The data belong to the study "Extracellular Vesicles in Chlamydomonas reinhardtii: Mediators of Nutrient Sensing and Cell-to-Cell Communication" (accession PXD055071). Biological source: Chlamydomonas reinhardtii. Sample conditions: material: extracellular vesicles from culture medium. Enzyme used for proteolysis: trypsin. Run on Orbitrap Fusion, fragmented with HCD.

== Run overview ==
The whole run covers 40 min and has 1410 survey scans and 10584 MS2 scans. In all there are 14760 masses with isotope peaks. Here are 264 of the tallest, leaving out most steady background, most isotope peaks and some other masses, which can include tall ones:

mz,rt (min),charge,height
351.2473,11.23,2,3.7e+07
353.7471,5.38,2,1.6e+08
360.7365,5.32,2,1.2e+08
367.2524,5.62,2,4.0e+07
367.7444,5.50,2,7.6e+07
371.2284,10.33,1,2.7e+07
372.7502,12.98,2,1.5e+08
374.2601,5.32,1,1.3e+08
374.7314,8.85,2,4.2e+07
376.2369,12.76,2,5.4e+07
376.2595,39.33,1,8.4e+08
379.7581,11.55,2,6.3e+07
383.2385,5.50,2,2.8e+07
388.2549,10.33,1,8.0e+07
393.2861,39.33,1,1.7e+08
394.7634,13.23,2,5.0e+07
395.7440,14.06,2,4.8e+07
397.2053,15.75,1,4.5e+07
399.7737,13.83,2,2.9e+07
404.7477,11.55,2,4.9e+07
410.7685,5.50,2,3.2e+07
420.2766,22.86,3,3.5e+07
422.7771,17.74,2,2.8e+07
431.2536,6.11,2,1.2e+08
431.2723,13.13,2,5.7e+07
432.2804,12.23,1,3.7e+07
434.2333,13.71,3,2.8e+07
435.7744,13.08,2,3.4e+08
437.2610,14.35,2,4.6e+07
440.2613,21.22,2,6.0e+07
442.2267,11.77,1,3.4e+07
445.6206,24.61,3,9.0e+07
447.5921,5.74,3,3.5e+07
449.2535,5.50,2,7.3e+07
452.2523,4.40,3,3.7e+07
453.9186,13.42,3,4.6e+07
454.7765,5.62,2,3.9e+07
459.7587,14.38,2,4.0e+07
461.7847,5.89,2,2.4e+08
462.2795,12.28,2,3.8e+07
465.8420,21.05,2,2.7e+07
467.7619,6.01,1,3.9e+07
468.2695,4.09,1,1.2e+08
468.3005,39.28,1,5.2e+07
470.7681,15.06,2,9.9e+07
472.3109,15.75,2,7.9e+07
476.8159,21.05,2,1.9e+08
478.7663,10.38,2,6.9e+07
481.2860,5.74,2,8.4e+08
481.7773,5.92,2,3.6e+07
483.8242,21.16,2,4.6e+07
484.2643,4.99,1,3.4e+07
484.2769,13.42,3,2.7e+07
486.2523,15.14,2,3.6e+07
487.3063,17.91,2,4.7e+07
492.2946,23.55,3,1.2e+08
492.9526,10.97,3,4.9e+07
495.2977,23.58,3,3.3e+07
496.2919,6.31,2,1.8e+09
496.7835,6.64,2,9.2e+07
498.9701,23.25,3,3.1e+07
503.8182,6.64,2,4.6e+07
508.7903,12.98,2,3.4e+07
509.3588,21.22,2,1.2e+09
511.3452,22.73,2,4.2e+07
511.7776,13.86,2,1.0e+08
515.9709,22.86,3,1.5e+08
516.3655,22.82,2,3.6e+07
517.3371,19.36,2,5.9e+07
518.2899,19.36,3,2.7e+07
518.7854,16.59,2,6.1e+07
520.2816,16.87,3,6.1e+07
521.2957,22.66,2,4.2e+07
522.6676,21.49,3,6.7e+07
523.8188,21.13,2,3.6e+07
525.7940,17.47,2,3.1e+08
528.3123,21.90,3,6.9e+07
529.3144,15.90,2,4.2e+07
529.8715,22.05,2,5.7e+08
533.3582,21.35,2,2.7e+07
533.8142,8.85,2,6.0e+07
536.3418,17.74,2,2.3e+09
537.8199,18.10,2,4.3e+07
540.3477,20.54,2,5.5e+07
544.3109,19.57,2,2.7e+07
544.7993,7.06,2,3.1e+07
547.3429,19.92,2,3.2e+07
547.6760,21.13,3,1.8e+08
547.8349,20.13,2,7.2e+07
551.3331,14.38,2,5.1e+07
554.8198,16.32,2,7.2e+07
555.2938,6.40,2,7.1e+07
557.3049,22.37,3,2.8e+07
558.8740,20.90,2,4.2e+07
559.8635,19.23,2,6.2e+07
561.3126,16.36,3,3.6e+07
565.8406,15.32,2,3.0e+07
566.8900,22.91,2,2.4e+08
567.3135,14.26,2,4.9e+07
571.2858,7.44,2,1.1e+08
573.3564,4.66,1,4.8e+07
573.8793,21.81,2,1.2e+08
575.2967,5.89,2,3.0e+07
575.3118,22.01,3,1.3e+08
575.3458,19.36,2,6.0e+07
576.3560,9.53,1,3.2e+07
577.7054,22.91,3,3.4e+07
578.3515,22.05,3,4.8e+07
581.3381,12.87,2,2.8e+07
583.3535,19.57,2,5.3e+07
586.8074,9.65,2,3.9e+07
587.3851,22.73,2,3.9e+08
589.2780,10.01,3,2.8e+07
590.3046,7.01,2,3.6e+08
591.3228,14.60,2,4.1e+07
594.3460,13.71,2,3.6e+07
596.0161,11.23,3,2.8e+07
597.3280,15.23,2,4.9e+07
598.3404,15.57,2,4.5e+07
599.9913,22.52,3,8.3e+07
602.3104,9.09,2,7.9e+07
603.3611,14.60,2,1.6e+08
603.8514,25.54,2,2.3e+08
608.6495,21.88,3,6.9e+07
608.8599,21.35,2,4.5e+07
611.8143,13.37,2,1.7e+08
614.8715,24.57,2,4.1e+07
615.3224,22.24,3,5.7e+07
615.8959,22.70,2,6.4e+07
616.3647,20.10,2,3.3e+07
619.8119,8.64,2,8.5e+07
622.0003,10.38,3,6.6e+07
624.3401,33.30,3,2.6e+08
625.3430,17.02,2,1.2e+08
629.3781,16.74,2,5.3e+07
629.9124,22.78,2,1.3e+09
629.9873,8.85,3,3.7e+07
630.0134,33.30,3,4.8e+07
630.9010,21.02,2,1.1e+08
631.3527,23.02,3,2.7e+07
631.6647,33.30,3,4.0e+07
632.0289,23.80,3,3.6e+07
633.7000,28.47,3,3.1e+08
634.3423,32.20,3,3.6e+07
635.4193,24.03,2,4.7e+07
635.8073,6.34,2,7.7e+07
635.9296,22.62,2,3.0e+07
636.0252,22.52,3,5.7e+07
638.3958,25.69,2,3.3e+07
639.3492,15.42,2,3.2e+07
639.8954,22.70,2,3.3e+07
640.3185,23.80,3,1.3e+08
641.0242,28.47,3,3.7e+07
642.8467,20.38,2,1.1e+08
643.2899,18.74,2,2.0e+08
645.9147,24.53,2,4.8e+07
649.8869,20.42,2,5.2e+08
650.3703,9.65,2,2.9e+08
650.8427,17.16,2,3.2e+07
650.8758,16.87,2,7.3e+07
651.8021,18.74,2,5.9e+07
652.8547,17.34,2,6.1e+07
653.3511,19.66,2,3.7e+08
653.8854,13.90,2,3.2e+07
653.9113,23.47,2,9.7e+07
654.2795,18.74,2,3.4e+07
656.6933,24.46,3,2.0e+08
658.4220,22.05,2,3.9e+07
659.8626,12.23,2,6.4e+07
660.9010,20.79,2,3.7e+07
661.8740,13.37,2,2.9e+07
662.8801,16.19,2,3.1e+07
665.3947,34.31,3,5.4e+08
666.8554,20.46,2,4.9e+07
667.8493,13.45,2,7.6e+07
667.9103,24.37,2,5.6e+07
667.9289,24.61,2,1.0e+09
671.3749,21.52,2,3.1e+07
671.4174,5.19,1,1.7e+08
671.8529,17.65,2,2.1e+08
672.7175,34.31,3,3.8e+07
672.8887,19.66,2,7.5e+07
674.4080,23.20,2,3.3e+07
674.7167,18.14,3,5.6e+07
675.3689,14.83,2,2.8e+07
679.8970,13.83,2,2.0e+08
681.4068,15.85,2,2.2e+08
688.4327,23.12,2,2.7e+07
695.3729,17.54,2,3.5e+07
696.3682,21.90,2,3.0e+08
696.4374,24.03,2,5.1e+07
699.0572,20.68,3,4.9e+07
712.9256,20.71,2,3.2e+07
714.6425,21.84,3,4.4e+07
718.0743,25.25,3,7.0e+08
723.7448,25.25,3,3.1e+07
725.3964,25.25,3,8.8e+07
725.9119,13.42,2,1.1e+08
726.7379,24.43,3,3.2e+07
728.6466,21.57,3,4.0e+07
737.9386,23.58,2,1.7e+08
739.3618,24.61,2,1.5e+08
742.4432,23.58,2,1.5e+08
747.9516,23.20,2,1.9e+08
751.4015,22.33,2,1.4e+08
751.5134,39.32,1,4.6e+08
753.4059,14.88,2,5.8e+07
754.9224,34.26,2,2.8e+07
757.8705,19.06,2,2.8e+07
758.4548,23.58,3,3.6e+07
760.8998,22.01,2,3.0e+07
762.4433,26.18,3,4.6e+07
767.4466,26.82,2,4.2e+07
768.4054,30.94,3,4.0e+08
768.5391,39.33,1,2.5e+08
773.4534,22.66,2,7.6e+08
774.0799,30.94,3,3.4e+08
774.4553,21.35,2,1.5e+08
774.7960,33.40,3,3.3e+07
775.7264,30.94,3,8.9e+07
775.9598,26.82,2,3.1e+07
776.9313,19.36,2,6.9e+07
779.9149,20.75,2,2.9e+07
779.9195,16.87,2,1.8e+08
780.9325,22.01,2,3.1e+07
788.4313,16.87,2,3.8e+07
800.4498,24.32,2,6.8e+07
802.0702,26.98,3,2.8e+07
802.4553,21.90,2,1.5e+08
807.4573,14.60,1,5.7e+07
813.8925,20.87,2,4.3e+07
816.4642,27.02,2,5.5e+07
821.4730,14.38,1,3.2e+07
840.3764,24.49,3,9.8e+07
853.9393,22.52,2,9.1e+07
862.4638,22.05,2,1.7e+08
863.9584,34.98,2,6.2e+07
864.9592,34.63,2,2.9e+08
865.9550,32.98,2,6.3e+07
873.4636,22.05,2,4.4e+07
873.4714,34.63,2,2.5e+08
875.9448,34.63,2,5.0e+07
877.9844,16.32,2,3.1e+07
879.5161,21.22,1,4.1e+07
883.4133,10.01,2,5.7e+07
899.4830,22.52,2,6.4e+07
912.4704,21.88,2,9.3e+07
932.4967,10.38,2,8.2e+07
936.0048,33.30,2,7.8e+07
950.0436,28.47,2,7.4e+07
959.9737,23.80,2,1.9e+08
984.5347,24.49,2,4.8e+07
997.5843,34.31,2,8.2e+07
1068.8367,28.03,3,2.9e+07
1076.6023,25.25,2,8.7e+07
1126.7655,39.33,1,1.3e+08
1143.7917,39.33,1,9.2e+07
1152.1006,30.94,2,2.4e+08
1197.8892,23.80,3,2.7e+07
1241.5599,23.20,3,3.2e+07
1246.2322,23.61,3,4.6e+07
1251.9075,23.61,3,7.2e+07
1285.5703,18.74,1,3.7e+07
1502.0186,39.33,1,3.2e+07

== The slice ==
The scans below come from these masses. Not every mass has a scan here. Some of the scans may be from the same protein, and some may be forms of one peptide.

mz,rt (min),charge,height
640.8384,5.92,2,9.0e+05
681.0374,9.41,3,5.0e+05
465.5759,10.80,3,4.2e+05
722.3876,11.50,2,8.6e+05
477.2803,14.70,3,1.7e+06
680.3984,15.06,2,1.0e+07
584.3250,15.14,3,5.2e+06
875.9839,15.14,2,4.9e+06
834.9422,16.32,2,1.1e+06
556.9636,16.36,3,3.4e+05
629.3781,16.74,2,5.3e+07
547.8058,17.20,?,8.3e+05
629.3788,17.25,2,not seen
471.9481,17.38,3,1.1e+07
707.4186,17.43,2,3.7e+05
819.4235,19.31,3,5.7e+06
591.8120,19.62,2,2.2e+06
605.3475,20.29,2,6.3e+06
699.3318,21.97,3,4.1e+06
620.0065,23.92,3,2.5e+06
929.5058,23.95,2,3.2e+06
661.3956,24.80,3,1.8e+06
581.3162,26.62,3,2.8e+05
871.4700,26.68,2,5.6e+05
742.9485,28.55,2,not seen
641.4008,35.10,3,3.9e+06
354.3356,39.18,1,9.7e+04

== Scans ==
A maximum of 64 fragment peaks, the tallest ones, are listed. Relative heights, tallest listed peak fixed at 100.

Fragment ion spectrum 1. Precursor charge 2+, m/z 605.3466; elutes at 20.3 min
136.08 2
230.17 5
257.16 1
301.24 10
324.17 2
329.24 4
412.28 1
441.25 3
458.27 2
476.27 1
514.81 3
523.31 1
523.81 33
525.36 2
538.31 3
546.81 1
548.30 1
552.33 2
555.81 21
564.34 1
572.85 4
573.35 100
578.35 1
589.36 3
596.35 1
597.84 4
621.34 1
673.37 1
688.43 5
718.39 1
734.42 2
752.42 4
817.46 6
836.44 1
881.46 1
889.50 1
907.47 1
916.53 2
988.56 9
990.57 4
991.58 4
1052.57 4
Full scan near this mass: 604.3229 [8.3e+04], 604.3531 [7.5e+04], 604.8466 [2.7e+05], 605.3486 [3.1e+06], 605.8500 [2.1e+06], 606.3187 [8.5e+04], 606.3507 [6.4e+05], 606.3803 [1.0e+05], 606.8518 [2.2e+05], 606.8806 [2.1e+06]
Assigned peaks:
* 573.35 = parent-CH4SO++
* 301.24 = a1
* 817.46 = y7-CH4SO
* 688.43 = b4-CH4SO
* 230.17 = intact tag
* 752.42 = b4
* 329.24 = b1
* 441.25 = y4-NH3
* 589.36 = b3
* 525.36 = b3-CH4SO
* 136.08 = imm(Y)
* 734.42 = y6
* 458.27 = y4
* 546.81 = b7++
* 621.34 = y5
* 476.27 = b2
* 881.46 = y7
* 596.35 = parent-H2O++
* 257.16 = y2-NH3
* 412.28 = b2-CH4SO
Putative peptide: (tmt)-VM(ox)LYPSRV (0.90)
From: Uncharacterized protein (CHLRE_10g459250v5, A8I0Y2)

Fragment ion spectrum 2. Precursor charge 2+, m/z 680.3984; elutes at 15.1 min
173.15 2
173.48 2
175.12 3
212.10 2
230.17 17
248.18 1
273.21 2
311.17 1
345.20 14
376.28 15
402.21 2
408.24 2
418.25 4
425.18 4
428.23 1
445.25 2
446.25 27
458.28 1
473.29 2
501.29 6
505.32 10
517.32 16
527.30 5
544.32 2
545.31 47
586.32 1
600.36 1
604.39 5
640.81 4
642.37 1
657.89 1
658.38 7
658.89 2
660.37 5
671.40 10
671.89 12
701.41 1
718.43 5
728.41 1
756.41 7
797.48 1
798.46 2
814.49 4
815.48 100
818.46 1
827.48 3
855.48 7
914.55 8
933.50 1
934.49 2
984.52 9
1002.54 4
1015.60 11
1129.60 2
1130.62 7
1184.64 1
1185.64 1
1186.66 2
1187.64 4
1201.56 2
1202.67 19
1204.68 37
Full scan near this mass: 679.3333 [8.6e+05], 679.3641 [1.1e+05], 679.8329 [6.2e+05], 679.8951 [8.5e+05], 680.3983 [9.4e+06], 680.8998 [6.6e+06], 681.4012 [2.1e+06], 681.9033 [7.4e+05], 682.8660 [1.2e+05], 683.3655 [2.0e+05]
Assigned peaks:
* 815.48 = y5
* 545.31 = b3
* 446.25 = b2
* 230.17 = intact tag
* 517.32 = a3
* 376.28 = y1
* 345.20 = b1
* 671.89 = parent-NH3++
* 1015.60 = y7
* 671.40 = parent-H2O++
* 505.32 = y2
* 984.52 = b7
* 914.55 = y6
* 855.48 = b6
* 756.41 = b5
* 718.43 = y4
* 604.39 = y3
* 527.30 = b3-H2O
* 418.25 = a2
* 827.48 = a6
* 798.46 = y5-NH3
* 408.24 = y5++
* 212.10 = internal PN
* 642.37 = b4
* 311.17 = internal VPN
* 428.23 = b2-H2O
* 728.41 = a5
* 797.48 = y5-H2O
* 701.41 = y4-NH3
Putative peptide: (tmt)-DTVPNVEK(tmt) (0.99)
From: Vacuolar protein sorting-associated protein 28 homolog (CHLRE_16g678100v5, A8J3R6)

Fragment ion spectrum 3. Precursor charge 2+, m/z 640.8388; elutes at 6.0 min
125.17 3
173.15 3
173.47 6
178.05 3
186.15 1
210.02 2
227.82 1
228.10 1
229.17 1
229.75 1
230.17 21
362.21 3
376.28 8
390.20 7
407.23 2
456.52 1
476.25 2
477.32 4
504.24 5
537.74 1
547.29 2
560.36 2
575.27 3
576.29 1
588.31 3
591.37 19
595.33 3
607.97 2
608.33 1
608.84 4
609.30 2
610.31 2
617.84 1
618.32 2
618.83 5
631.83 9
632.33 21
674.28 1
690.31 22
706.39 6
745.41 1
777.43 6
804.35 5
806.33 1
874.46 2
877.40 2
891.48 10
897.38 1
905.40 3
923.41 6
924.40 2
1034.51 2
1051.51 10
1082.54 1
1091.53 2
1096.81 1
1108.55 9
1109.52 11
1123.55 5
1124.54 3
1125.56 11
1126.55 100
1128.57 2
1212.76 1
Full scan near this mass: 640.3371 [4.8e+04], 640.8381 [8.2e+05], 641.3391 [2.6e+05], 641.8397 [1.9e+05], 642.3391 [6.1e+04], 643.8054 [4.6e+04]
Assigned peaks:
* 690.31 = b4
* 632.33 = parent-NH3++
* 230.17 = intact tag
* 591.37 = y3
* 891.48 = y6
* 631.83 = parent-H2O++
* 376.28 = y1
* 390.20 = b1
* 706.39 = y4
* 777.43 = y5
* 804.35 = b5
* 504.24 = b2
* 477.32 = y2
* 362.21 = a1
* 905.40 = b6
* 877.40 = a6
* 476.25 = a2
* 547.29 = a3
Putative peptide: (tmt)-C(cam)NADNTK(tmt) (0.99)
From: L-amino acid oxidase catalytic subunit M[alpha] (LAO1, O04923)

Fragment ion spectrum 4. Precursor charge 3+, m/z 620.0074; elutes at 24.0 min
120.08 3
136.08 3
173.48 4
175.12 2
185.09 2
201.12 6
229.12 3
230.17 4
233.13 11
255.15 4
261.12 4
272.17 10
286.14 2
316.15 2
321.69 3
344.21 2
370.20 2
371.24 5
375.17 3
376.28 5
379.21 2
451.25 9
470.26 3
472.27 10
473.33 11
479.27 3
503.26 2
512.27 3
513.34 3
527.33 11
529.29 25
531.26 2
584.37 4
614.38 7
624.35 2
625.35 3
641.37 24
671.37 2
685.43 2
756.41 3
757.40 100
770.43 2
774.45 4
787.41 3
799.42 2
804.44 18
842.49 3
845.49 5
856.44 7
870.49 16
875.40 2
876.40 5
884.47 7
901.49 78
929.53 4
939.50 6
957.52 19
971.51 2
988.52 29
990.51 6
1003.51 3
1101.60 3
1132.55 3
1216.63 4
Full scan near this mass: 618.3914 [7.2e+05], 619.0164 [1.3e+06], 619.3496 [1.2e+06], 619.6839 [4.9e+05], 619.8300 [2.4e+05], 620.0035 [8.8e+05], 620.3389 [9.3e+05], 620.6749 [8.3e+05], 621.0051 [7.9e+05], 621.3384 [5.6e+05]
Assigned peaks:
* 757.40 = b6
* 901.49 = y8
* 988.52 = y9
* 529.29 = b4
* 641.37 = y6
* 957.52 = b8
* 804.44 = y7
* 870.49 = b7
* 527.33 = y5
* 233.13 = internal PY-CO
* 472.27 = b3
* 272.17 = y2
* 451.25 = y8++
* 884.47 = y8-NH3
* 939.50 = b8-H2O
* 201.12 = internal IS
* 371.24 = y3
* 261.12 = internal PY
* 255.15 = y2-NH3
* 230.17 = intact tag
* 1216.63 = y11
* 929.53 = a8
* 375.17 = internal PYN
* 512.27 = b4-NH3
* 1101.60 = y10
* 229.12 = internal LD
* 787.41 = y7-NH3
* 136.08 = imm(Y)
* 625.35 = b5-NH3
* 842.49 = a7
* 286.14 = internal GLD
* 624.35 = y6-NH3
* 316.15 = internal DIS
* 185.09 = internal SP
* 344.21 = b2
* 175.12 = y1
* 531.26 = internal PYNGV
Putative peptide: (tmt)-GGQGLDISPYNGVVPR (0.99)
From: L-amino acid oxidase catalytic subunit M[alpha] (LAO1, O04923)

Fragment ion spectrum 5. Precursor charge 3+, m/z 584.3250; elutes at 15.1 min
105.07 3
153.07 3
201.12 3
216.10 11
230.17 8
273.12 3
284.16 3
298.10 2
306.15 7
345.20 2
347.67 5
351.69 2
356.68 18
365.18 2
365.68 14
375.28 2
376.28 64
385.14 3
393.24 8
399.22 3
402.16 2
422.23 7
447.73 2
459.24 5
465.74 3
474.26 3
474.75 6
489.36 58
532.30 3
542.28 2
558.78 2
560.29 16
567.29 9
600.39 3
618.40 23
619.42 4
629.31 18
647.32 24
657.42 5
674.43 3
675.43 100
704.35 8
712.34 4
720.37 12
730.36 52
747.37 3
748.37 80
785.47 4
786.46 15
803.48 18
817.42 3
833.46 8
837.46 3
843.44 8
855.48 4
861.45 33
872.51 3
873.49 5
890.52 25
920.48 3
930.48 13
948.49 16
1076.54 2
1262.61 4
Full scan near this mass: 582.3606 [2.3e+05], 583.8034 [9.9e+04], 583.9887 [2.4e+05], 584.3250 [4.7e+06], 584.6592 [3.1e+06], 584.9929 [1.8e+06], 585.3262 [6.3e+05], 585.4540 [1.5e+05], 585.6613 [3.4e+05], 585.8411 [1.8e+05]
Assigned peaks:
* 675.43 = y4
* 748.37 = b6
* 376.28 = y1
* 489.36 = y2
* 730.36 = b6-H2O
* 861.45 = b7
* 890.52 = y6
* 647.32 = b5
* 618.40 = y3
* 629.31 = b5-H2O
* 803.48 = y5
* 948.49 = b8
* 560.29 = b4
* 786.46 = y5-NH3
* 930.48 = b8-H2O
* 720.37 = a6
* 216.10 = internal SQ
* 843.44 = b7-H2O
* 393.24 = y5-H2O++
* 833.46 = a7
* 230.17 = intact tag
* 657.42 = y4-H2O
* 459.24 = b3
* 873.49 = y6-NH3
* 1262.61 = b11
* 785.47 = y5-H2O
* 273.12 = internal SQG
* 920.48 = a8
* 872.51 = y6-H2O
* 600.39 = y3-H2O
* 201.12 = internal LS
* 532.30 = a4
* 1076.54 = b9
* 345.20 = b1
* 402.16 = internal SQGE
* 542.28 = b4-H2O
Putative peptide: (tmt)-DGGTSTLSQGEIK(tmt) (0.99)
From: Vacuolar protein sorting-associated protein 28 homolog (CHLRE_16g678100v5, A8J3R6)

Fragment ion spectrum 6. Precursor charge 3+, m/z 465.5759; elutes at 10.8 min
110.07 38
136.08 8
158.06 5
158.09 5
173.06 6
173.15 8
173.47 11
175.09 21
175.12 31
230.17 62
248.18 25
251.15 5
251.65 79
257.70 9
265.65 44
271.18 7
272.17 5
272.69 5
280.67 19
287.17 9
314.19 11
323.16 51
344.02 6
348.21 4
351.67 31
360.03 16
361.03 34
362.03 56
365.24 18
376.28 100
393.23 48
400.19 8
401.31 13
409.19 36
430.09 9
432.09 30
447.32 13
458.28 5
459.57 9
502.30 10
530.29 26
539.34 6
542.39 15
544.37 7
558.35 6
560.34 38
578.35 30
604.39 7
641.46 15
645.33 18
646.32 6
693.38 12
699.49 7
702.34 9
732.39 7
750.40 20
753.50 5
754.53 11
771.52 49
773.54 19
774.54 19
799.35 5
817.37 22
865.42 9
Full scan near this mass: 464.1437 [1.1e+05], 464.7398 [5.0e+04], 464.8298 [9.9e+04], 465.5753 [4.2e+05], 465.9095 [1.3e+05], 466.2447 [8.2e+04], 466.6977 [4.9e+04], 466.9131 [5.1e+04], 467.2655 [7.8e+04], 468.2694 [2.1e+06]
Assigned peaks:
* 376.28 = y1
* 230.17 = intact tag
* 323.16 = b3++
* 393.23 = b1
* 265.65 = b2++
* 560.34 = y2-H2O
* 110.07 = imm(H)
* 409.19 = b5++
* 351.67 = b4++
* 578.35 = y2
* 530.29 = b2
* 817.37 = b5
* 750.40 = y4
* 365.24 = a1
* 693.38 = y3
* 502.30 = a2
* 702.34 = b4
* 865.42 = y5
* 459.57 = parent-H2O+++
* 136.08 = imm(Y)
* 400.19 = b5-H2O++
* 732.39 = y4-H2O
* 173.06 = internal DG
* 799.35 = b5-H2O
Putative peptide: (tmt)-YHDGDW(ox)K(tmt) (0.90)
From: L-amino acid oxidase catalytic subunit M[alpha] (LAO1, O04923)

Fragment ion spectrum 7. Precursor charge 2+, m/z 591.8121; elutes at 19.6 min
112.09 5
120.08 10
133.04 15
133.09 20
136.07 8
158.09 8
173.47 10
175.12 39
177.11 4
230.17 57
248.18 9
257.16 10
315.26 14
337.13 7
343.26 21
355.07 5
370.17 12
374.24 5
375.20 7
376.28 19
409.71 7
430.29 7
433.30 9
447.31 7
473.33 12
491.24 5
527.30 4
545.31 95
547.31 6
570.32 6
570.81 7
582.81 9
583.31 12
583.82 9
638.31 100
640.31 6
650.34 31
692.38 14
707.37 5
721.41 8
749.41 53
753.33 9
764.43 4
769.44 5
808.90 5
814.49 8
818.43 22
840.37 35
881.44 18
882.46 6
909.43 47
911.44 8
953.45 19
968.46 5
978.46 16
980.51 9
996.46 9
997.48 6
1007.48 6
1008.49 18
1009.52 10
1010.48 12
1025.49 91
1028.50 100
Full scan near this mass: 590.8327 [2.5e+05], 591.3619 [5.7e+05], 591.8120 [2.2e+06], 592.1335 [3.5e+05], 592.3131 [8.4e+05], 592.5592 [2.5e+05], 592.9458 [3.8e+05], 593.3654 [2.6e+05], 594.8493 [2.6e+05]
Assigned peaks:
* 638.31 = y5
* 545.31 = b3
* 230.17 = intact tag
* 749.41 = b5
* 909.43 = b6
* 175.12 = y1
* 840.37 = y7
* 343.26 = b1
* 1008.49 = b7
* 881.44 = a6
* 133.04 = imm(C(cam))
* 692.38 = b4
* 315.26 = a1
* 583.31 = parent-H2O++ isotope
* 257.16 = y2-NH3
* 120.08 = imm(F)
* 582.81 = parent-H2O++
* 980.51 = a7
* 158.09 = y1-NH3
* 430.29 = b2
* 112.09 = imm(R-NH3)
* 491.24 = y4
* 527.30 = b3-H2O
Putative peptide: (tmt)-LSDFGC(cam)VR (0.99)
From: Protein kinase domain-containing protein (CHLRE_01g064362v5, A0A2K3E8G8)

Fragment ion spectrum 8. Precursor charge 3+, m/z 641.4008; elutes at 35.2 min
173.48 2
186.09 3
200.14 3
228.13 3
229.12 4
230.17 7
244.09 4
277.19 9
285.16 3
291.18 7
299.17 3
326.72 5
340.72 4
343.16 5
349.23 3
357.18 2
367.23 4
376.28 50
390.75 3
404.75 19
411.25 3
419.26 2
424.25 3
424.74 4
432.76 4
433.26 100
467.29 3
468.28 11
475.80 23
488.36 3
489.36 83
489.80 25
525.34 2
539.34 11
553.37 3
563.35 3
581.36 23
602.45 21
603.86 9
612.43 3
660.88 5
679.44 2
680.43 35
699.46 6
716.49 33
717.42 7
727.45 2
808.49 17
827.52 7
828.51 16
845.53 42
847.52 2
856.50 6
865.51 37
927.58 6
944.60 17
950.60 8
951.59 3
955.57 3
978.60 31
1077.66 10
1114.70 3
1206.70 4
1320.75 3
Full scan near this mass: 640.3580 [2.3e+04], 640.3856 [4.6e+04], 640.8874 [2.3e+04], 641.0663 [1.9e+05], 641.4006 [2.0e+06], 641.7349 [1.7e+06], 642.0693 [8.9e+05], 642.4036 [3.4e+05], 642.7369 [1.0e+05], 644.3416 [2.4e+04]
Assigned peaks:
* 433.26 = b6++
* 489.36 = y2
* 376.28 = y1
* 845.53 = y5
* 865.51 = b6
* 680.43 = b4
* 716.49 = y4
* 978.60 = b7
* 489.80 = b7++
* 581.36 = b3
* 602.45 = y3
* 404.75 = b5++
* 808.49 = b5
* 944.60 = y6
* 828.51 = y5-NH3
* 539.34 = b8++
* 468.28 = b2
* 1077.66 = b8
* 603.86 = b9++
* 950.60 = a7
* 291.18 = b3++
* 827.52 = y5-H2O
* 230.17 = intact tag
* 717.42 = b11++
* 927.58 = y6-NH3
* 699.46 = y4-NH3
* 660.88 = b10++
* 343.16 = internal VEN
* 340.72 = b4++
* 367.23 = b1
* 229.12 = internal VE
* 244.09 = internal EN
* 1206.70 = b9
* 424.74 = b6-NH3++
* 1114.70 = y8
* 186.09 = internal QG
* 424.25 = b6-H2O++
* 228.13 = internal VQ
* 299.17 = internal QGL
* 285.16 = internal VQG
* 200.14 = internal VQ-CO
* 1320.75 = b10
* 553.37 = a3
* 563.35 = b3-H2O
* 357.18 = internal ENL
Putative peptide: (tmt)-HTLVQGLVENLLK(tmt) (0.99)
From: L-amino acid oxidase catalytic subunit M[alpha] (LAO1, O04923)

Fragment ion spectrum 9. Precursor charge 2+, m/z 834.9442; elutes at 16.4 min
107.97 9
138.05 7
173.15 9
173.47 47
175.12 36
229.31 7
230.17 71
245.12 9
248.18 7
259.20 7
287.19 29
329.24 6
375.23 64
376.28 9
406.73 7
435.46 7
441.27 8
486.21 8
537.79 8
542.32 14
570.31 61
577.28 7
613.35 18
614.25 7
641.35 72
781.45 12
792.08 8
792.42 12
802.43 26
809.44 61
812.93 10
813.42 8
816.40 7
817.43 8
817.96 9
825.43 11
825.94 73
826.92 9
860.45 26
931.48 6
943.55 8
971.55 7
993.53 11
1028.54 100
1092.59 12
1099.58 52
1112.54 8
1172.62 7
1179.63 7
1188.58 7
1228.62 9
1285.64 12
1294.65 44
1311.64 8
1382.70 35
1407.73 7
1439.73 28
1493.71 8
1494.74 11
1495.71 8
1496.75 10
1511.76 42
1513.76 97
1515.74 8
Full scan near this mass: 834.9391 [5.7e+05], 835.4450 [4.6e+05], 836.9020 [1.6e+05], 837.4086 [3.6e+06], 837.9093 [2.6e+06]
Assigned peaks:
* 1028.54 = y10
* 825.94 = parent-H2O++
* 641.35 = b5
* 230.17 = intact tag
* 375.23 = y3
* 570.31 = b4
* 809.44 = b7
* 1099.58 = y11
* 1294.65 = b12
* 175.12 = y1
* 1382.70 = y14
* 287.19 = b1
* 860.45 = y8
* 613.35 = a5
* 542.32 = a4
* 1285.64 = y13
* 1092.59 = b10
* 993.53 = b9
* 1228.62 = y12
* 245.12 = y2-NH3
* 441.27 = b3
* 259.20 = a1
* 1407.73 = b13
* 1179.63 = b11
* 931.48 = y9
Putative peptide: (tmt)-GPGEAPAPSVSDLSR (0.99)
From: Uncharacterized protein (CHLRE_09g395769v5, A0A2K3DEL0)

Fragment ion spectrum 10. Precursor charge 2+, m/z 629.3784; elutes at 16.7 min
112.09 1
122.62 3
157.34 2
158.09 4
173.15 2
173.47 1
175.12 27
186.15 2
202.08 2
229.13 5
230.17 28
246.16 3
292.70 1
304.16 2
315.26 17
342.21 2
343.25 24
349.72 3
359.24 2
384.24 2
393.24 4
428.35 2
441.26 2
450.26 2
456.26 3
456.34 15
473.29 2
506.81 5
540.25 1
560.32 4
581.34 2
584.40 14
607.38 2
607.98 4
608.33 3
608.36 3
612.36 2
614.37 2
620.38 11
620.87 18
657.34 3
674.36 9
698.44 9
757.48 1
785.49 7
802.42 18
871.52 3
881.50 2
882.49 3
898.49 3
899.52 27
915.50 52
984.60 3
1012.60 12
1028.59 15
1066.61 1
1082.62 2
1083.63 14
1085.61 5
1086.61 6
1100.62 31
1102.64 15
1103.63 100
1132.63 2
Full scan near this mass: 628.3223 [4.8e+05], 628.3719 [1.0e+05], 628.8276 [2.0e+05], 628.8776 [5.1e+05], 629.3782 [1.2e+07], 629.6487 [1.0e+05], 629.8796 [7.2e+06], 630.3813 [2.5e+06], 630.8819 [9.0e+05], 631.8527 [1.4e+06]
Assigned peaks:
* 915.50 = y8
* 230.17 = intact tag
* 899.52 = b6
* 175.12 = y1
* 343.25 = b1
* 620.87 = parent-NH3++
* 802.42 = y7
* 315.26 = a1
* 456.34 = b2
* 584.40 = b3
* 1083.63 = b8
* 1012.60 = b7
* 620.38 = parent-H2O++
* 674.36 = y6
* 698.44 = b4
* 229.13 = y2-NH3
* 560.32 = y5
* 158.09 = y1-NH3
* 456.26 = y4-NH3
* 871.52 = a6
* 657.34 = y6-NH3
* 246.16 = y2
* 882.49 = b6-NH3
* 359.24 = y3
* 473.29 = y4
* 881.50 = b6-H2O
* 342.21 = y3-NH3
* 202.08 = internal NS
* 428.35 = a2
* 112.09 = imm(R-NH3)
* 1066.61 = b8-NH3
Putative peptide: (tmt)-ILQNSNLAR (0.99)
From: L-amino acid oxidase catalytic subunit M[alpha] (LAO1, O04923)

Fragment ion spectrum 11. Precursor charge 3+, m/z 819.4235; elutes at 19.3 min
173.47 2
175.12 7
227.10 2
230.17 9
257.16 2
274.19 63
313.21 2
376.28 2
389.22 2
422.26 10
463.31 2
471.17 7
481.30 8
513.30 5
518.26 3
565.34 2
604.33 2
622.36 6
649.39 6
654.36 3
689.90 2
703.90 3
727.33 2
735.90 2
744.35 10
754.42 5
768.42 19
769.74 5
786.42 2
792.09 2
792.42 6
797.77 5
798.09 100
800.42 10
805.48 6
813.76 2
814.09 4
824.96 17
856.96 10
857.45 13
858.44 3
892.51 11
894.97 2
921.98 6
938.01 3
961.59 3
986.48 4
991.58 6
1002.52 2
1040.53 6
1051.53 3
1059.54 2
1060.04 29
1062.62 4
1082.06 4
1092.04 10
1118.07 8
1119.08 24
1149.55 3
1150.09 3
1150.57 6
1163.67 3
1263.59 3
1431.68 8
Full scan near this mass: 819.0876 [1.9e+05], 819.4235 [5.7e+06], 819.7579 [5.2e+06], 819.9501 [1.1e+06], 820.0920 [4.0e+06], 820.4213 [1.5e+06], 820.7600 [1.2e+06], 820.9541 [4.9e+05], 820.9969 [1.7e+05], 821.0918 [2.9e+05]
Assigned peaks:
* 798.09 = parent-CH4SO+++
* 274.19 = y2
* 856.96 = b10++
* 1092.04 = b14++
* 800.42 = b9++
* 744.35 = y6
* 230.17 = intact tag
* 1431.68 = y12
* 471.17 = internal PEED
* 175.12 = y1
* 649.39 = internal YQK(tmt)
* 1040.53 = y15++
* 513.30 = b4++
* 814.09 = parent-NH3+++ isotope
* 986.48 = y8
* 518.26 = y4
* 1149.55 = y9
* 1263.59 = y10
* 961.59 = b4-CH4SO
* 654.36 = b7++
* 894.97 = y13++
* 604.33 = b3-CH4SO
* 735.90 = b8++
* 257.16 = y2-NH3
* 389.22 = y3
* 813.76 = parent-NH3+++
* 727.33 = y6-NH3
Putative peptide: (tmt)-M(ox)YQK(tmt)PANYELPEEDVR (0.99)
From: Vacuolar protein sorting-associated protein 28 homolog (CHLRE_16g678100v5, A8J3R6)

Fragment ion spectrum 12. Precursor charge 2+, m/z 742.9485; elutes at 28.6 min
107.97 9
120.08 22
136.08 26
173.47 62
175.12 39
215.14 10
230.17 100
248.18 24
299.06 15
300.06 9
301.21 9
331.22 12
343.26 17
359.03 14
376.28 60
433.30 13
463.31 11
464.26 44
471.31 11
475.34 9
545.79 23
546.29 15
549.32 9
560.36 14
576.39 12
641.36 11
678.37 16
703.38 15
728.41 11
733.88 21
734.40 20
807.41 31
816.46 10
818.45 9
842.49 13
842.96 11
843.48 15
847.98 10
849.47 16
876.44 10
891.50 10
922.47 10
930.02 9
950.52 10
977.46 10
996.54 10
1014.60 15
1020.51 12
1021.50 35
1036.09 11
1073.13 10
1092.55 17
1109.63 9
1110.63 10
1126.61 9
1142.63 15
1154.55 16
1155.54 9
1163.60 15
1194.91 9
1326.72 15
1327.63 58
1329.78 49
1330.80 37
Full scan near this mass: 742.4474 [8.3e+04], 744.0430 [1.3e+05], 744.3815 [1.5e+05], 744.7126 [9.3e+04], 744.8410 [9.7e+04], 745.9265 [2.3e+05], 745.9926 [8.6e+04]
Assigned peaks:
* 230.17 = intact tag
* 376.28 = y1
* 136.08 = imm(Y)
* 120.08 = imm(F)
* 343.26 = b1
* 849.47 = b5
* 1142.63 = y7
* 1014.60 = y6
* 471.31 = b2
* 996.54 = b6
* 1110.63 = b7 isotope
* 1109.63 = b7
Putative peptide: (tmt)-LQYSQFLK(tmt) (0.50)
From: Uncharacterized protein (CHLRE_09g395769v5, A0A2K3DEL0), if the peptide is right

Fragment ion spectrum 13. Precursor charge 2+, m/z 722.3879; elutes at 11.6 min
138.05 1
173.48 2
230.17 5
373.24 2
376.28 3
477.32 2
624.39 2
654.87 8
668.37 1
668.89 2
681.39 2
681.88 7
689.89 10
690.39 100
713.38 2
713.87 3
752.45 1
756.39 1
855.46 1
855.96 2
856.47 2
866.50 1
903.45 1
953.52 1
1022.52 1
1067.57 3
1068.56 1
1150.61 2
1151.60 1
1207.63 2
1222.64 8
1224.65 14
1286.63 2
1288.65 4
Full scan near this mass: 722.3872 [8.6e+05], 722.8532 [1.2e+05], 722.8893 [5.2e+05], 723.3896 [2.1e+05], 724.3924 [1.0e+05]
Assigned peaks:
* 690.39 = parent-CH4SO++
* 230.17 = intact tag
* 376.28 = y1
* 1067.57 = y7
* 713.87 = parent-NH3++
* 477.32 = y2
* 624.39 = y3
* 713.38 = parent-H2O++
* 756.39 = b5-CH4SO
* 752.45 = y4
* 866.50 = y5
* 903.45 = b6-CH4SO
Putative peptide: (tmt)-M(ox)NSNQFTK(tmt) (0.90)
From: Uncharacterized protein (CHLRE_09g395769v5, A0A2K3DEL0)

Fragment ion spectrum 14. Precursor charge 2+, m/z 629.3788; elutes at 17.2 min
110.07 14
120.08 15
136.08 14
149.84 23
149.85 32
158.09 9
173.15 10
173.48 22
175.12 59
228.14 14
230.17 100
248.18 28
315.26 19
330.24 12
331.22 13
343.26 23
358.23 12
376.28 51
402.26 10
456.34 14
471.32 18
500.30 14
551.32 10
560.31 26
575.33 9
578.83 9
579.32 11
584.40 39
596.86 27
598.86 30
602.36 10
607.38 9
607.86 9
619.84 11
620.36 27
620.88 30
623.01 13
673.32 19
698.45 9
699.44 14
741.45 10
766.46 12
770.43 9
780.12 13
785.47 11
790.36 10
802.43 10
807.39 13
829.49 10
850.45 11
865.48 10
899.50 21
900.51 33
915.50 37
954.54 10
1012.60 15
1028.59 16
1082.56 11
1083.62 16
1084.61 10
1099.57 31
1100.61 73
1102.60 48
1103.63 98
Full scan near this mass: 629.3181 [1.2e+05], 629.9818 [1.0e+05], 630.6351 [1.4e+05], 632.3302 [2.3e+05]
Same precursor as scan 10. Recurring here: scan 10's b4, b6, b7, b8, y1, y5, y7 and y8.
Assigned peaks:
* 230.17 = intact tag
* 175.12 = y1
* 584.40 = b3
* 915.50 = y8
* 620.36 = parent-H2O++
* 560.31 = y5
* 343.26 = b1
* 899.50 = b6
* 315.26 = a1
* 1083.62 = b8
* 1012.60 = b7
* 456.34 = b2
* 785.47 = b5
* 802.43 = y7
* 698.45 = b4
* 158.09 = y1-NH3
Putative peptide: (tmt)-ILQNSNLAR (0.99)
From: L-amino acid oxidase catalytic subunit M[alpha] (LAO1, O04923)

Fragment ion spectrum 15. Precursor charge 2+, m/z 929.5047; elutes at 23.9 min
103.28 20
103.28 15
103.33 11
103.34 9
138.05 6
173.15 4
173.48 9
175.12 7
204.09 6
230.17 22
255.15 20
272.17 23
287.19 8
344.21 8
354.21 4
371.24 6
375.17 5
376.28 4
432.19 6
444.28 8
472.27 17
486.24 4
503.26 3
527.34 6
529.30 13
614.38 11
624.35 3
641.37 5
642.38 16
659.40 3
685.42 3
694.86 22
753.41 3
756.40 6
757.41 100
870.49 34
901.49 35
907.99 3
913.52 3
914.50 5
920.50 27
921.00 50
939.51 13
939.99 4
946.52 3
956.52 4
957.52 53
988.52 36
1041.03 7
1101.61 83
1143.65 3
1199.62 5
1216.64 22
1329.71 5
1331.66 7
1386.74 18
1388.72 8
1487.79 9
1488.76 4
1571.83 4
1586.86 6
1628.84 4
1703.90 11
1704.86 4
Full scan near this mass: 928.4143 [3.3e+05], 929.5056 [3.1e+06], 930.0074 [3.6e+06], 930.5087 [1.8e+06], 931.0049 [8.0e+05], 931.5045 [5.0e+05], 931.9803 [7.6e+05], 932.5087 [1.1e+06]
The same neutral mass as scan 4, at another charge and at about the same time. Shared peaks include that scan's y2, y3, y5, y6, y8, y9, y10 and y11.
Assigned peaks:
* 757.41 = b6
* 1101.61 = y10
* 957.52 = b8
* 921.00 = parent-NH3++
* 988.52 = y9
* 901.49 = y8
* 870.49 = b7
* 920.50 = parent-H2O++
* 272.17 = y2
* 1216.64 = y11
* 230.17 = intact tag
* 255.15 = y2-NH3
* 1386.74 = y13
* 472.27 = b3
* 642.38 = b5
* 939.51 = b8-H2O
* 529.30 = b4
* 614.38 = a5
* 1487.79 = b13
* 344.21 = b2
* 1388.72 = b12
* 287.19 = b1
* 444.28 = a3
* 175.12 = y1
* 371.24 = y3
* 527.34 = y5
* 1586.86 = b14
* 432.19 = internal PYNG
* 641.37 = y6
* 1199.62 = b10-H2O
* 1329.71 = y12
* 375.17 = internal PYN
* 1571.83 = y15
* 354.21 = y3-NH3
* 624.35 = y6-NH3
Putative peptide: (tmt)-GGQGLDISPYNGVVPR (0.99)
From: L-amino acid oxidase catalytic subunit M[alpha] (LAO1, O04923)

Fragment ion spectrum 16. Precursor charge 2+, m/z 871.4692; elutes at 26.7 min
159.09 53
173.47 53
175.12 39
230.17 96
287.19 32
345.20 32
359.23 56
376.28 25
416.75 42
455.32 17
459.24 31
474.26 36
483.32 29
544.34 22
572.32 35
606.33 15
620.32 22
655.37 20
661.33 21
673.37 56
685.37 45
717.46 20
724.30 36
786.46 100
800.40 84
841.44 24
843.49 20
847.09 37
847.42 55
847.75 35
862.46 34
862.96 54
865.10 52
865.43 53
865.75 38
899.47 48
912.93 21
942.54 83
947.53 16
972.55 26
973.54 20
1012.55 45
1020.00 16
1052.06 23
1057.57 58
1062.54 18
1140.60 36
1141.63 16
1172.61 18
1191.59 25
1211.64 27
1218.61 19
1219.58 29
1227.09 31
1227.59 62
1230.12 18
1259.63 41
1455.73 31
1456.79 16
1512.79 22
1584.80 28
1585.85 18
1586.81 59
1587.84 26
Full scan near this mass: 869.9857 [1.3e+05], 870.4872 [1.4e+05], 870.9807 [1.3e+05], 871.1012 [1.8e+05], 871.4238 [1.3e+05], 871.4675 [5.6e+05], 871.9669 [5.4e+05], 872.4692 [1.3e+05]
Assigned peaks:
* 230.17 = intact tag
* 800.40 = b6
* 942.54 = y8
* 1057.57 = y9
* 862.96 = parent-NH3++
* 899.47 = b7
* 1012.55 = b8
* 685.37 = b5
* 1259.63 = y11
* 175.12 = y1
* 1140.60 = b9
* 862.46 = parent-H2O++
* 287.19 = b1
* 1455.73 = y13
* 483.32 = b3
* 1211.64 = b10
* 1172.61 = y10
* 455.32 = a3
Putative peptide: (tmt)-GPVSDDVLQAINER (0.99)
From: Uncharacterized protein (CHLRE_09g395769v5, A0A2K3DEL0)
Likely interfering peptide: (tmt)-DNLTLWTSEMQDDDK(tmt)NRA, charge 3, m/z 870.77; its peaks: b2 459.24, b3 572.32, b4 673.37, y4 717.46, b5 786.46, y7 1062.54

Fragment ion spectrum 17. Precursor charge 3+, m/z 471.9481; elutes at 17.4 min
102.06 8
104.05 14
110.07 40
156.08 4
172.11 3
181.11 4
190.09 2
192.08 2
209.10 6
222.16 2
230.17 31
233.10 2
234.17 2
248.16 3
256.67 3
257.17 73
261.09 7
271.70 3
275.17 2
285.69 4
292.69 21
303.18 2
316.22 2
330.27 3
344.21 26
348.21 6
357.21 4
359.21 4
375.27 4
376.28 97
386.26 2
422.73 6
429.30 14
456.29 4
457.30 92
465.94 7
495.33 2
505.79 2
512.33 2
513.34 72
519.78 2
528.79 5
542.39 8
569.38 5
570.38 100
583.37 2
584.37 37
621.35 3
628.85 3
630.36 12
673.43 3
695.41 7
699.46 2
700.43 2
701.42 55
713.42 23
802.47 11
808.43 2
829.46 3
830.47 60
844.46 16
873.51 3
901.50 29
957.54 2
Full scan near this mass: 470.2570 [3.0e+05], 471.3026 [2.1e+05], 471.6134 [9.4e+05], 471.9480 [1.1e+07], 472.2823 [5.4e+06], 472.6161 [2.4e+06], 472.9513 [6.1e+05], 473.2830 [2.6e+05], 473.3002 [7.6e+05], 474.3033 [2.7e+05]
Assigned peaks:
* 570.38 = b3
* 376.28 = y1
* 457.30 = b2
* 257.17 = y2++
* 513.34 = y2
* 830.47 = b5
* 701.42 = b4
* 110.07 = imm(H)
* 584.37 = y3
* 230.17 = intact tag
* 901.50 = b6
* 344.21 = b1
* 713.42 = y4
* 292.69 = y3++
* 844.46 = y5
* 429.30 = a2
* 104.05 = imm(M)
* 802.47 = a5
* 542.39 = a3
* 102.06 = imm(E)
* 261.09 = internal ME
* 695.41 = y4-H2O
* 465.94 = parent-H2O+++
* 209.10 = internal AH
* 422.73 = y5++
* 348.21 = y4-H2O++
* 357.21 = y4++
* 181.11 = internal AH-CO
* 873.51 = a6
* 673.43 = a4
* 495.33 = y2-H2O
* 519.78 = b7++
* 233.10 = internal ME-CO
* 316.22 = a1
* 957.54 = y6
Putative peptide: (tmt)-NLIMEAHK(tmt) (0.99)
From: L-amino acid oxidase catalytic subunit M[alpha] (LAO1, O04923)

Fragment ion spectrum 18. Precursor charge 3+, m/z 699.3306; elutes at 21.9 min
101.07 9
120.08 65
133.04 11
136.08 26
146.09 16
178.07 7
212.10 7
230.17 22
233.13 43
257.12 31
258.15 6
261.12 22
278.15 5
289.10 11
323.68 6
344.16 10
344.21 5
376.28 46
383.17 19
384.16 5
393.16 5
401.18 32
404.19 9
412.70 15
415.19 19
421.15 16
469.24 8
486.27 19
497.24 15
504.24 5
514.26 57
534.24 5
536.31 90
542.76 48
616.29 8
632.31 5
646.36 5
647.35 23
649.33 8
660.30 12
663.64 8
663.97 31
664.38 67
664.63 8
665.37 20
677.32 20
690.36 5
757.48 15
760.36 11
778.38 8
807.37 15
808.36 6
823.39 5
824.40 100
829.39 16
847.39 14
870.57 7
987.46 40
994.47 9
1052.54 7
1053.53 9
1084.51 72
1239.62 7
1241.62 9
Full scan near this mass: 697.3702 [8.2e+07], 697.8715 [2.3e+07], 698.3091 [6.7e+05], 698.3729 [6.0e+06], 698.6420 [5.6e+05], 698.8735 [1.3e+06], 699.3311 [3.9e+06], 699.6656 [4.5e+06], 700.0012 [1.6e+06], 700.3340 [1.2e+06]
Assigned peaks: none made
Putative peptide: unidentified

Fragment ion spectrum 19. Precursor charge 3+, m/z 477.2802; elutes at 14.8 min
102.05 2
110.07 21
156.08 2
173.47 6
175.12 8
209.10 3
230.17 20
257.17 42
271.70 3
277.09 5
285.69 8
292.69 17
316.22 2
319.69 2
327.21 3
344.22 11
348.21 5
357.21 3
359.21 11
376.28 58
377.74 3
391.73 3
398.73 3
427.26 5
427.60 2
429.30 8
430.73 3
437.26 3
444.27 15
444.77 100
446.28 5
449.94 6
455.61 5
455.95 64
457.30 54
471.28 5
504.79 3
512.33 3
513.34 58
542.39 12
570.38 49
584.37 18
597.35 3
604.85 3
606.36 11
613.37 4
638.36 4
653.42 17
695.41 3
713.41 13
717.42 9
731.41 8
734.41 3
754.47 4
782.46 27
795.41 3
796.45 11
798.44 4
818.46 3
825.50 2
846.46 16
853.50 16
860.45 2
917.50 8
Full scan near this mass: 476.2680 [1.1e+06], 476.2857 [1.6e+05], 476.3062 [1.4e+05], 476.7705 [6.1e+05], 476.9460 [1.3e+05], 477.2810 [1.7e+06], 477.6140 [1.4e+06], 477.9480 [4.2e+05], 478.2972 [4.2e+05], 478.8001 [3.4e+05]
Against scan 17, this peptide measures about 16.00 Da heavier. Shared peaks include scan 17's b3, y1, y2, y2++, y3, y3++, y4 and y4++. Shifted by that mass, divided by the ion's charge: that scan's b4 to 717.42, b5 to 846.46, b6 to 917.50, y5 to 860.45, y5++ to 430.73.
Assigned peaks:
* 455.95 = parent-CH4SO+++
* 376.28 = y1
* 513.34 = y2
* 457.30 = b2
* 570.38 = b3
* 257.17 = y2++
* 782.46 = b5-CH4SO
* 110.07 = imm(H)
* 230.17 = intact tag
* 584.37 = y3
* 292.69 = y3++
* 653.42 = b4-CH4SO
* 853.50 = b6-CH4SO
* 846.46 = b5
* 713.41 = y4
* 542.39 = a3
* 796.45 = y5-CH4SO
* 344.22 = b1
* 717.42 = b4
* 917.50 = b6
* 429.30 = a2
* 471.28 = parent-H2O+++
* 348.21 = y4-H2O++
* 277.09 = internal M(ox)E
* 398.73 = y5-CH4SO++
* 357.21 = y4++
* 818.46 = a5
* 695.41 = y4-H2O
* 209.10 = internal AH
* 430.73 = y5++
* 860.45 = y5
* 316.22 = a1
* 102.05 = imm(E)
Putative peptide: (tmt)-NLIM(ox)EAHK(tmt) (0.99)
From: L-amino acid oxidase catalytic subunit M[alpha] (LAO1, O04923)

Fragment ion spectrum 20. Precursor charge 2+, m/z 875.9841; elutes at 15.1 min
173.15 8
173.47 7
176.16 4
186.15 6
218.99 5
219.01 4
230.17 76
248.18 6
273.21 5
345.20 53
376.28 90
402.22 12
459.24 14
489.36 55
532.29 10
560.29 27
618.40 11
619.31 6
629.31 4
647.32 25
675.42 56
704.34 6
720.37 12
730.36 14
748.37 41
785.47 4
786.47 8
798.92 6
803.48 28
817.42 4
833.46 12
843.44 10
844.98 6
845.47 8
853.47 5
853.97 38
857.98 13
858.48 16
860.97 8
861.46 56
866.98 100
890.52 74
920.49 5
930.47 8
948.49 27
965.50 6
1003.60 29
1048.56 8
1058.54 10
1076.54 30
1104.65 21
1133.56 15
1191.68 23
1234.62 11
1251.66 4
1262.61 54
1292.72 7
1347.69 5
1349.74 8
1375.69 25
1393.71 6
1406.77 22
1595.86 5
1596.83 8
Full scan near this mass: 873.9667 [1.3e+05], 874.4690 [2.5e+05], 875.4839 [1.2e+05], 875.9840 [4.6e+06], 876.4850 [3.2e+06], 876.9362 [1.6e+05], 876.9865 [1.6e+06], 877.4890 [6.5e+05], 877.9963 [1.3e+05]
The same neutral mass as scan 5, at another charge and at about the same time. The peaks in common include scan 5's b9, b11, y1, y2, y3, y4, y5 and y6.
Assigned peaks:
* 866.98 = parent-H2O++
* 376.28 = y1
* 230.17 = intact tag
* 890.52 = y6
* 861.46 = b7
* 675.42 = y4
* 489.36 = y2
* 1262.61 = b11
* 345.20 = b1
* 748.37 = b6
* 1076.54 = b9
* 1003.60 = y7
* 803.48 = y5
* 948.49 = b8
* 560.29 = b4
* 647.32 = b5
* 1375.69 = b12
* 1191.68 = y9
* 1406.77 = y12
* 1104.65 = y8
* 1133.56 = b10
* 730.36 = b6-H2O
* 459.24 = b3
* 720.37 = a6
* 402.22 = b2
* 833.46 = a7
* 1234.62 = a11
* 618.40 = y3
* 843.44 = b7-H2O
* 532.29 = a4
* 1058.54 = b9-H2O
* 1349.74 = y11
* 930.47 = b8-H2O
* 1292.72 = y10
* 1347.69 = a12
* 920.49 = a8
* 629.31 = b5-H2O
* 785.47 = y5-H2O
Putative peptide: (tmt)-DGGTSTLSQGEIK(tmt) (0.99)
From: Vacuolar protein sorting-associated protein 28 homolog (CHLRE_16g678100v5, A8J3R6)

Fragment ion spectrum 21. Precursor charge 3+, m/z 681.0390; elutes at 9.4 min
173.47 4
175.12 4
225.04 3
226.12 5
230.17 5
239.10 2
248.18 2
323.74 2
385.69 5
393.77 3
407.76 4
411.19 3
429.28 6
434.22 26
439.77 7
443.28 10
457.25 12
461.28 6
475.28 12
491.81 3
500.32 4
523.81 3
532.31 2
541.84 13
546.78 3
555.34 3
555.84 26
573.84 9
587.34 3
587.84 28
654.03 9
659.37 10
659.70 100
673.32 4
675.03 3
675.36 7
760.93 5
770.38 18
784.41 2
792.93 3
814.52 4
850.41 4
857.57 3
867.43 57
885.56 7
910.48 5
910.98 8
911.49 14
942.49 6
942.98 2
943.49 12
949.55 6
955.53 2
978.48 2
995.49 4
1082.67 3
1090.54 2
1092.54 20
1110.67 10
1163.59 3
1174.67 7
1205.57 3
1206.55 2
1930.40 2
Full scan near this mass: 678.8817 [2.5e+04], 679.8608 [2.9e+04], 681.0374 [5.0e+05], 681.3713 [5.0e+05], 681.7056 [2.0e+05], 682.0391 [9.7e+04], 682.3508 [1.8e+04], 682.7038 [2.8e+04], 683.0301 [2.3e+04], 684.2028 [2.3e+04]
Assigned peaks:
* 659.70 = parent-CH4SO+++
* 867.43 = y8
* 587.84 = b7++
* 434.22 = y8++
* 1092.54 = y10
* 770.38 = y7
* 475.28 = b5++
* 457.25 = y4
* 1110.67 = b7-CH4SO
* 885.56 = b5-CH4SO
* 1174.67 = b7
* 675.36 = parent-NH3+++
* 439.77 = b4++
* 949.55 = b5
* 226.12 = internal PQ
* 230.17 = intact tag
* 385.69 = y7++
* 850.41 = y8-NH3
* 175.12 = y1
* 995.49 = y9
* 814.52 = b4-CH4SO
* 673.32 = y6
* 1163.59 = y11
* 523.81 = b6++
* 546.78 = y10++
* 411.19 = internal PPSE
* 675.03 = parent-H2O+++
* 792.93 = b11++
* 978.48 = y9-NH3
* 784.41 = b11-NH3++
Putative peptide: (tmt)-K(tmt)SGM(ox)APQPPSEGPQR (0.99)
From: Uncharacterized protein (CHLRE_09g395769v5, A0A2K3DEL0)

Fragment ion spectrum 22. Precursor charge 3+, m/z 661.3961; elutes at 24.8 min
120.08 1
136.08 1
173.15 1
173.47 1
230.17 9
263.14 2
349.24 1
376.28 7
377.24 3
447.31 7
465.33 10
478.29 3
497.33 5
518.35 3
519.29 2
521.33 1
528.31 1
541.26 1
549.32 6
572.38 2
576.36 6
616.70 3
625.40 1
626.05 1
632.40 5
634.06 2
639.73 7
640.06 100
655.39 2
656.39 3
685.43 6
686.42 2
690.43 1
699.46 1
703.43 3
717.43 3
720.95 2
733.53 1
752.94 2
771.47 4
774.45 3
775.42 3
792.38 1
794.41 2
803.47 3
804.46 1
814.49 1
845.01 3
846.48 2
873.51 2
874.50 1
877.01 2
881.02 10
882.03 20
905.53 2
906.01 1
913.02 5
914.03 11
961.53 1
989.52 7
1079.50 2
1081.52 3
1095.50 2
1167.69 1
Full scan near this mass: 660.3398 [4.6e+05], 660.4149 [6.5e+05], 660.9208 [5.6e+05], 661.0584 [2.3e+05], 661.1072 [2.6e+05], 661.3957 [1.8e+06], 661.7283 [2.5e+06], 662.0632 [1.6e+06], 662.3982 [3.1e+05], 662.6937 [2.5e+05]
Assigned peaks:
* 640.06 = parent-CH4SO+++
* 465.33 = y4-CH4SO++
* 230.17 = intact tag
* 989.52 = b7
* 376.28 = y1
* 549.32 = b3
* 685.43 = y8-CH4SO++
* 497.33 = y4++
* 771.47 = y10-CH4SO++
* 717.43 = y8++
* 377.24 = b1
* 775.42 = b5
* 478.29 = b2
* 803.47 = y10++
* 655.39 = parent-H2O+++
* 961.53 = a7
* 349.24 = a1
* 120.08 = imm(F)
* 521.33 = a3
* 733.53 = y2
Putative peptide: (tmt)-FTAPEVDM(ox)LK(tmt)K(tmt) (0.90)
From: Intraflagellar transport protein component IFT52 (Q944U2)

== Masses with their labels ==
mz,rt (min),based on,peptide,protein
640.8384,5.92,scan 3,(tmt)-C(cam)NADNTK(tmt),LAO1
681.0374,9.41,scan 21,(tmt)-K(tmt)SGM(ox)APQPPSEGPQR,Uncharacterized protein (A0A2K3DEL0)
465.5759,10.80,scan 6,(tmt)-YHDGDW(ox)K(tmt),LAO1
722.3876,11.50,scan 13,(tmt)-M(ox)NSNQFTK(tmt),Uncharacterized protein (A0A2K3DEL0)
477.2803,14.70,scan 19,(tmt)-NLIM(ox)EAHK(tmt),LAO1
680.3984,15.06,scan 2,(tmt)-DTVPNVEK(tmt),Vacuolar protein sorting-associated protein 28 homolog (A8J3R6)
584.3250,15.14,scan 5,(tmt)-DGGTSTLSQGEIK(tmt),Vacuolar protein sorting-associated protein 28 homolog (A8J3R6)
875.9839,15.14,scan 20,(tmt)-DGGTSTLSQGEIK(tmt),Vacuolar protein sorting-associated protein 28 homolog (A8J3R6)
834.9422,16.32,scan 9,(tmt)-GPGEAPAPSVSDLSR,Uncharacterized protein (A0A2K3DEL0)
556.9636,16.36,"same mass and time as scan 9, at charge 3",(tmt)-GPGEAPAPSVSDLSR,Uncharacterized protein (A0A2K3DEL0)
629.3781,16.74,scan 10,(tmt)-ILQNSNLAR,LAO1
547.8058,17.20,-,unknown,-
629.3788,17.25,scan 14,(tmt)-ILQNSNLAR,LAO1
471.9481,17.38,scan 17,(tmt)-NLIMEAHK(tmt),LAO1
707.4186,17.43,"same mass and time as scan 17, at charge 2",(tmt)-NLIMEAHK(tmt),LAO1
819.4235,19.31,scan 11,(tmt)-M(ox)YQK(tmt)PANYELPEEDVR,Vacuolar protein sorting-associated protein 28 homolog (A8J3R6)
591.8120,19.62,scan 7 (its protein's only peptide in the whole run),(tmt)-LSDFGC(cam)VR,Protein kinase domain-containing protein (A0A2K3E8G8) (rests on one peptide)
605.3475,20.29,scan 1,(tmt)-VM(ox)LYPSRV,Uncharacterized protein (A8I0Y2)
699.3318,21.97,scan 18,unknown,-
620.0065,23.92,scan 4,(tmt)-GGQGLDISPYNGVVPR,LAO1
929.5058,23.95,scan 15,(tmt)-GGQGLDISPYNGVVPR,LAO1
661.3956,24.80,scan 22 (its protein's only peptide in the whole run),(tmt)-FTAPEVDM(ox)LK(tmt)K(tmt),Intraflagellar transport protein component IFT52 (Q944U2) (rests on one peptide)
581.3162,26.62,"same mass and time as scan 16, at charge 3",(tmt)-GPVSDDVLQAINER,Uncharacterized protein (A0A2K3DEL0)
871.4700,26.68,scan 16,(tmt)-GPVSDDVLQAINER,Uncharacterized protein (A0A2K3DEL0)
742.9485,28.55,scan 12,(tmt)-LQYSQFLK(tmt) (uncertain),"Uncharacterized protein (A0A2K3DEL0), if the peptide is right"
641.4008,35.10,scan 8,(tmt)-HTLVQGLVENLLK(tmt),LAO1
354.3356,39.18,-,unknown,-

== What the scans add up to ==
- Scans 2, 5, 11 and 20: 3 peptides of Vacuolar protein sorting-associated protein 28 homolog (CHLRE_16g678100v5, A8J3R6). These scans cover residues 10-22, 83-90 and 190-205 of its 225 residues.
- Scans 3, 4, 6, 8, 10, 14, 15, 17 and 19: 6 peptides of L-amino acid oxidase catalytic subunit M[alpha] (LAO1, O04923). These scans cover residues 119-131, 227-235, 299-312, 332-347 and 374-381 of its 560 residues.
- Scans 9, 13, 16 and 21: 4 peptides of Uncharacterized protein (CHLRE_09g395769v5, A0A2K3DEL0). These scans cover residues 21-34, 146-153, 338-352 and 2675-2689 of its 3304 residues. Scan 12 may belong here too.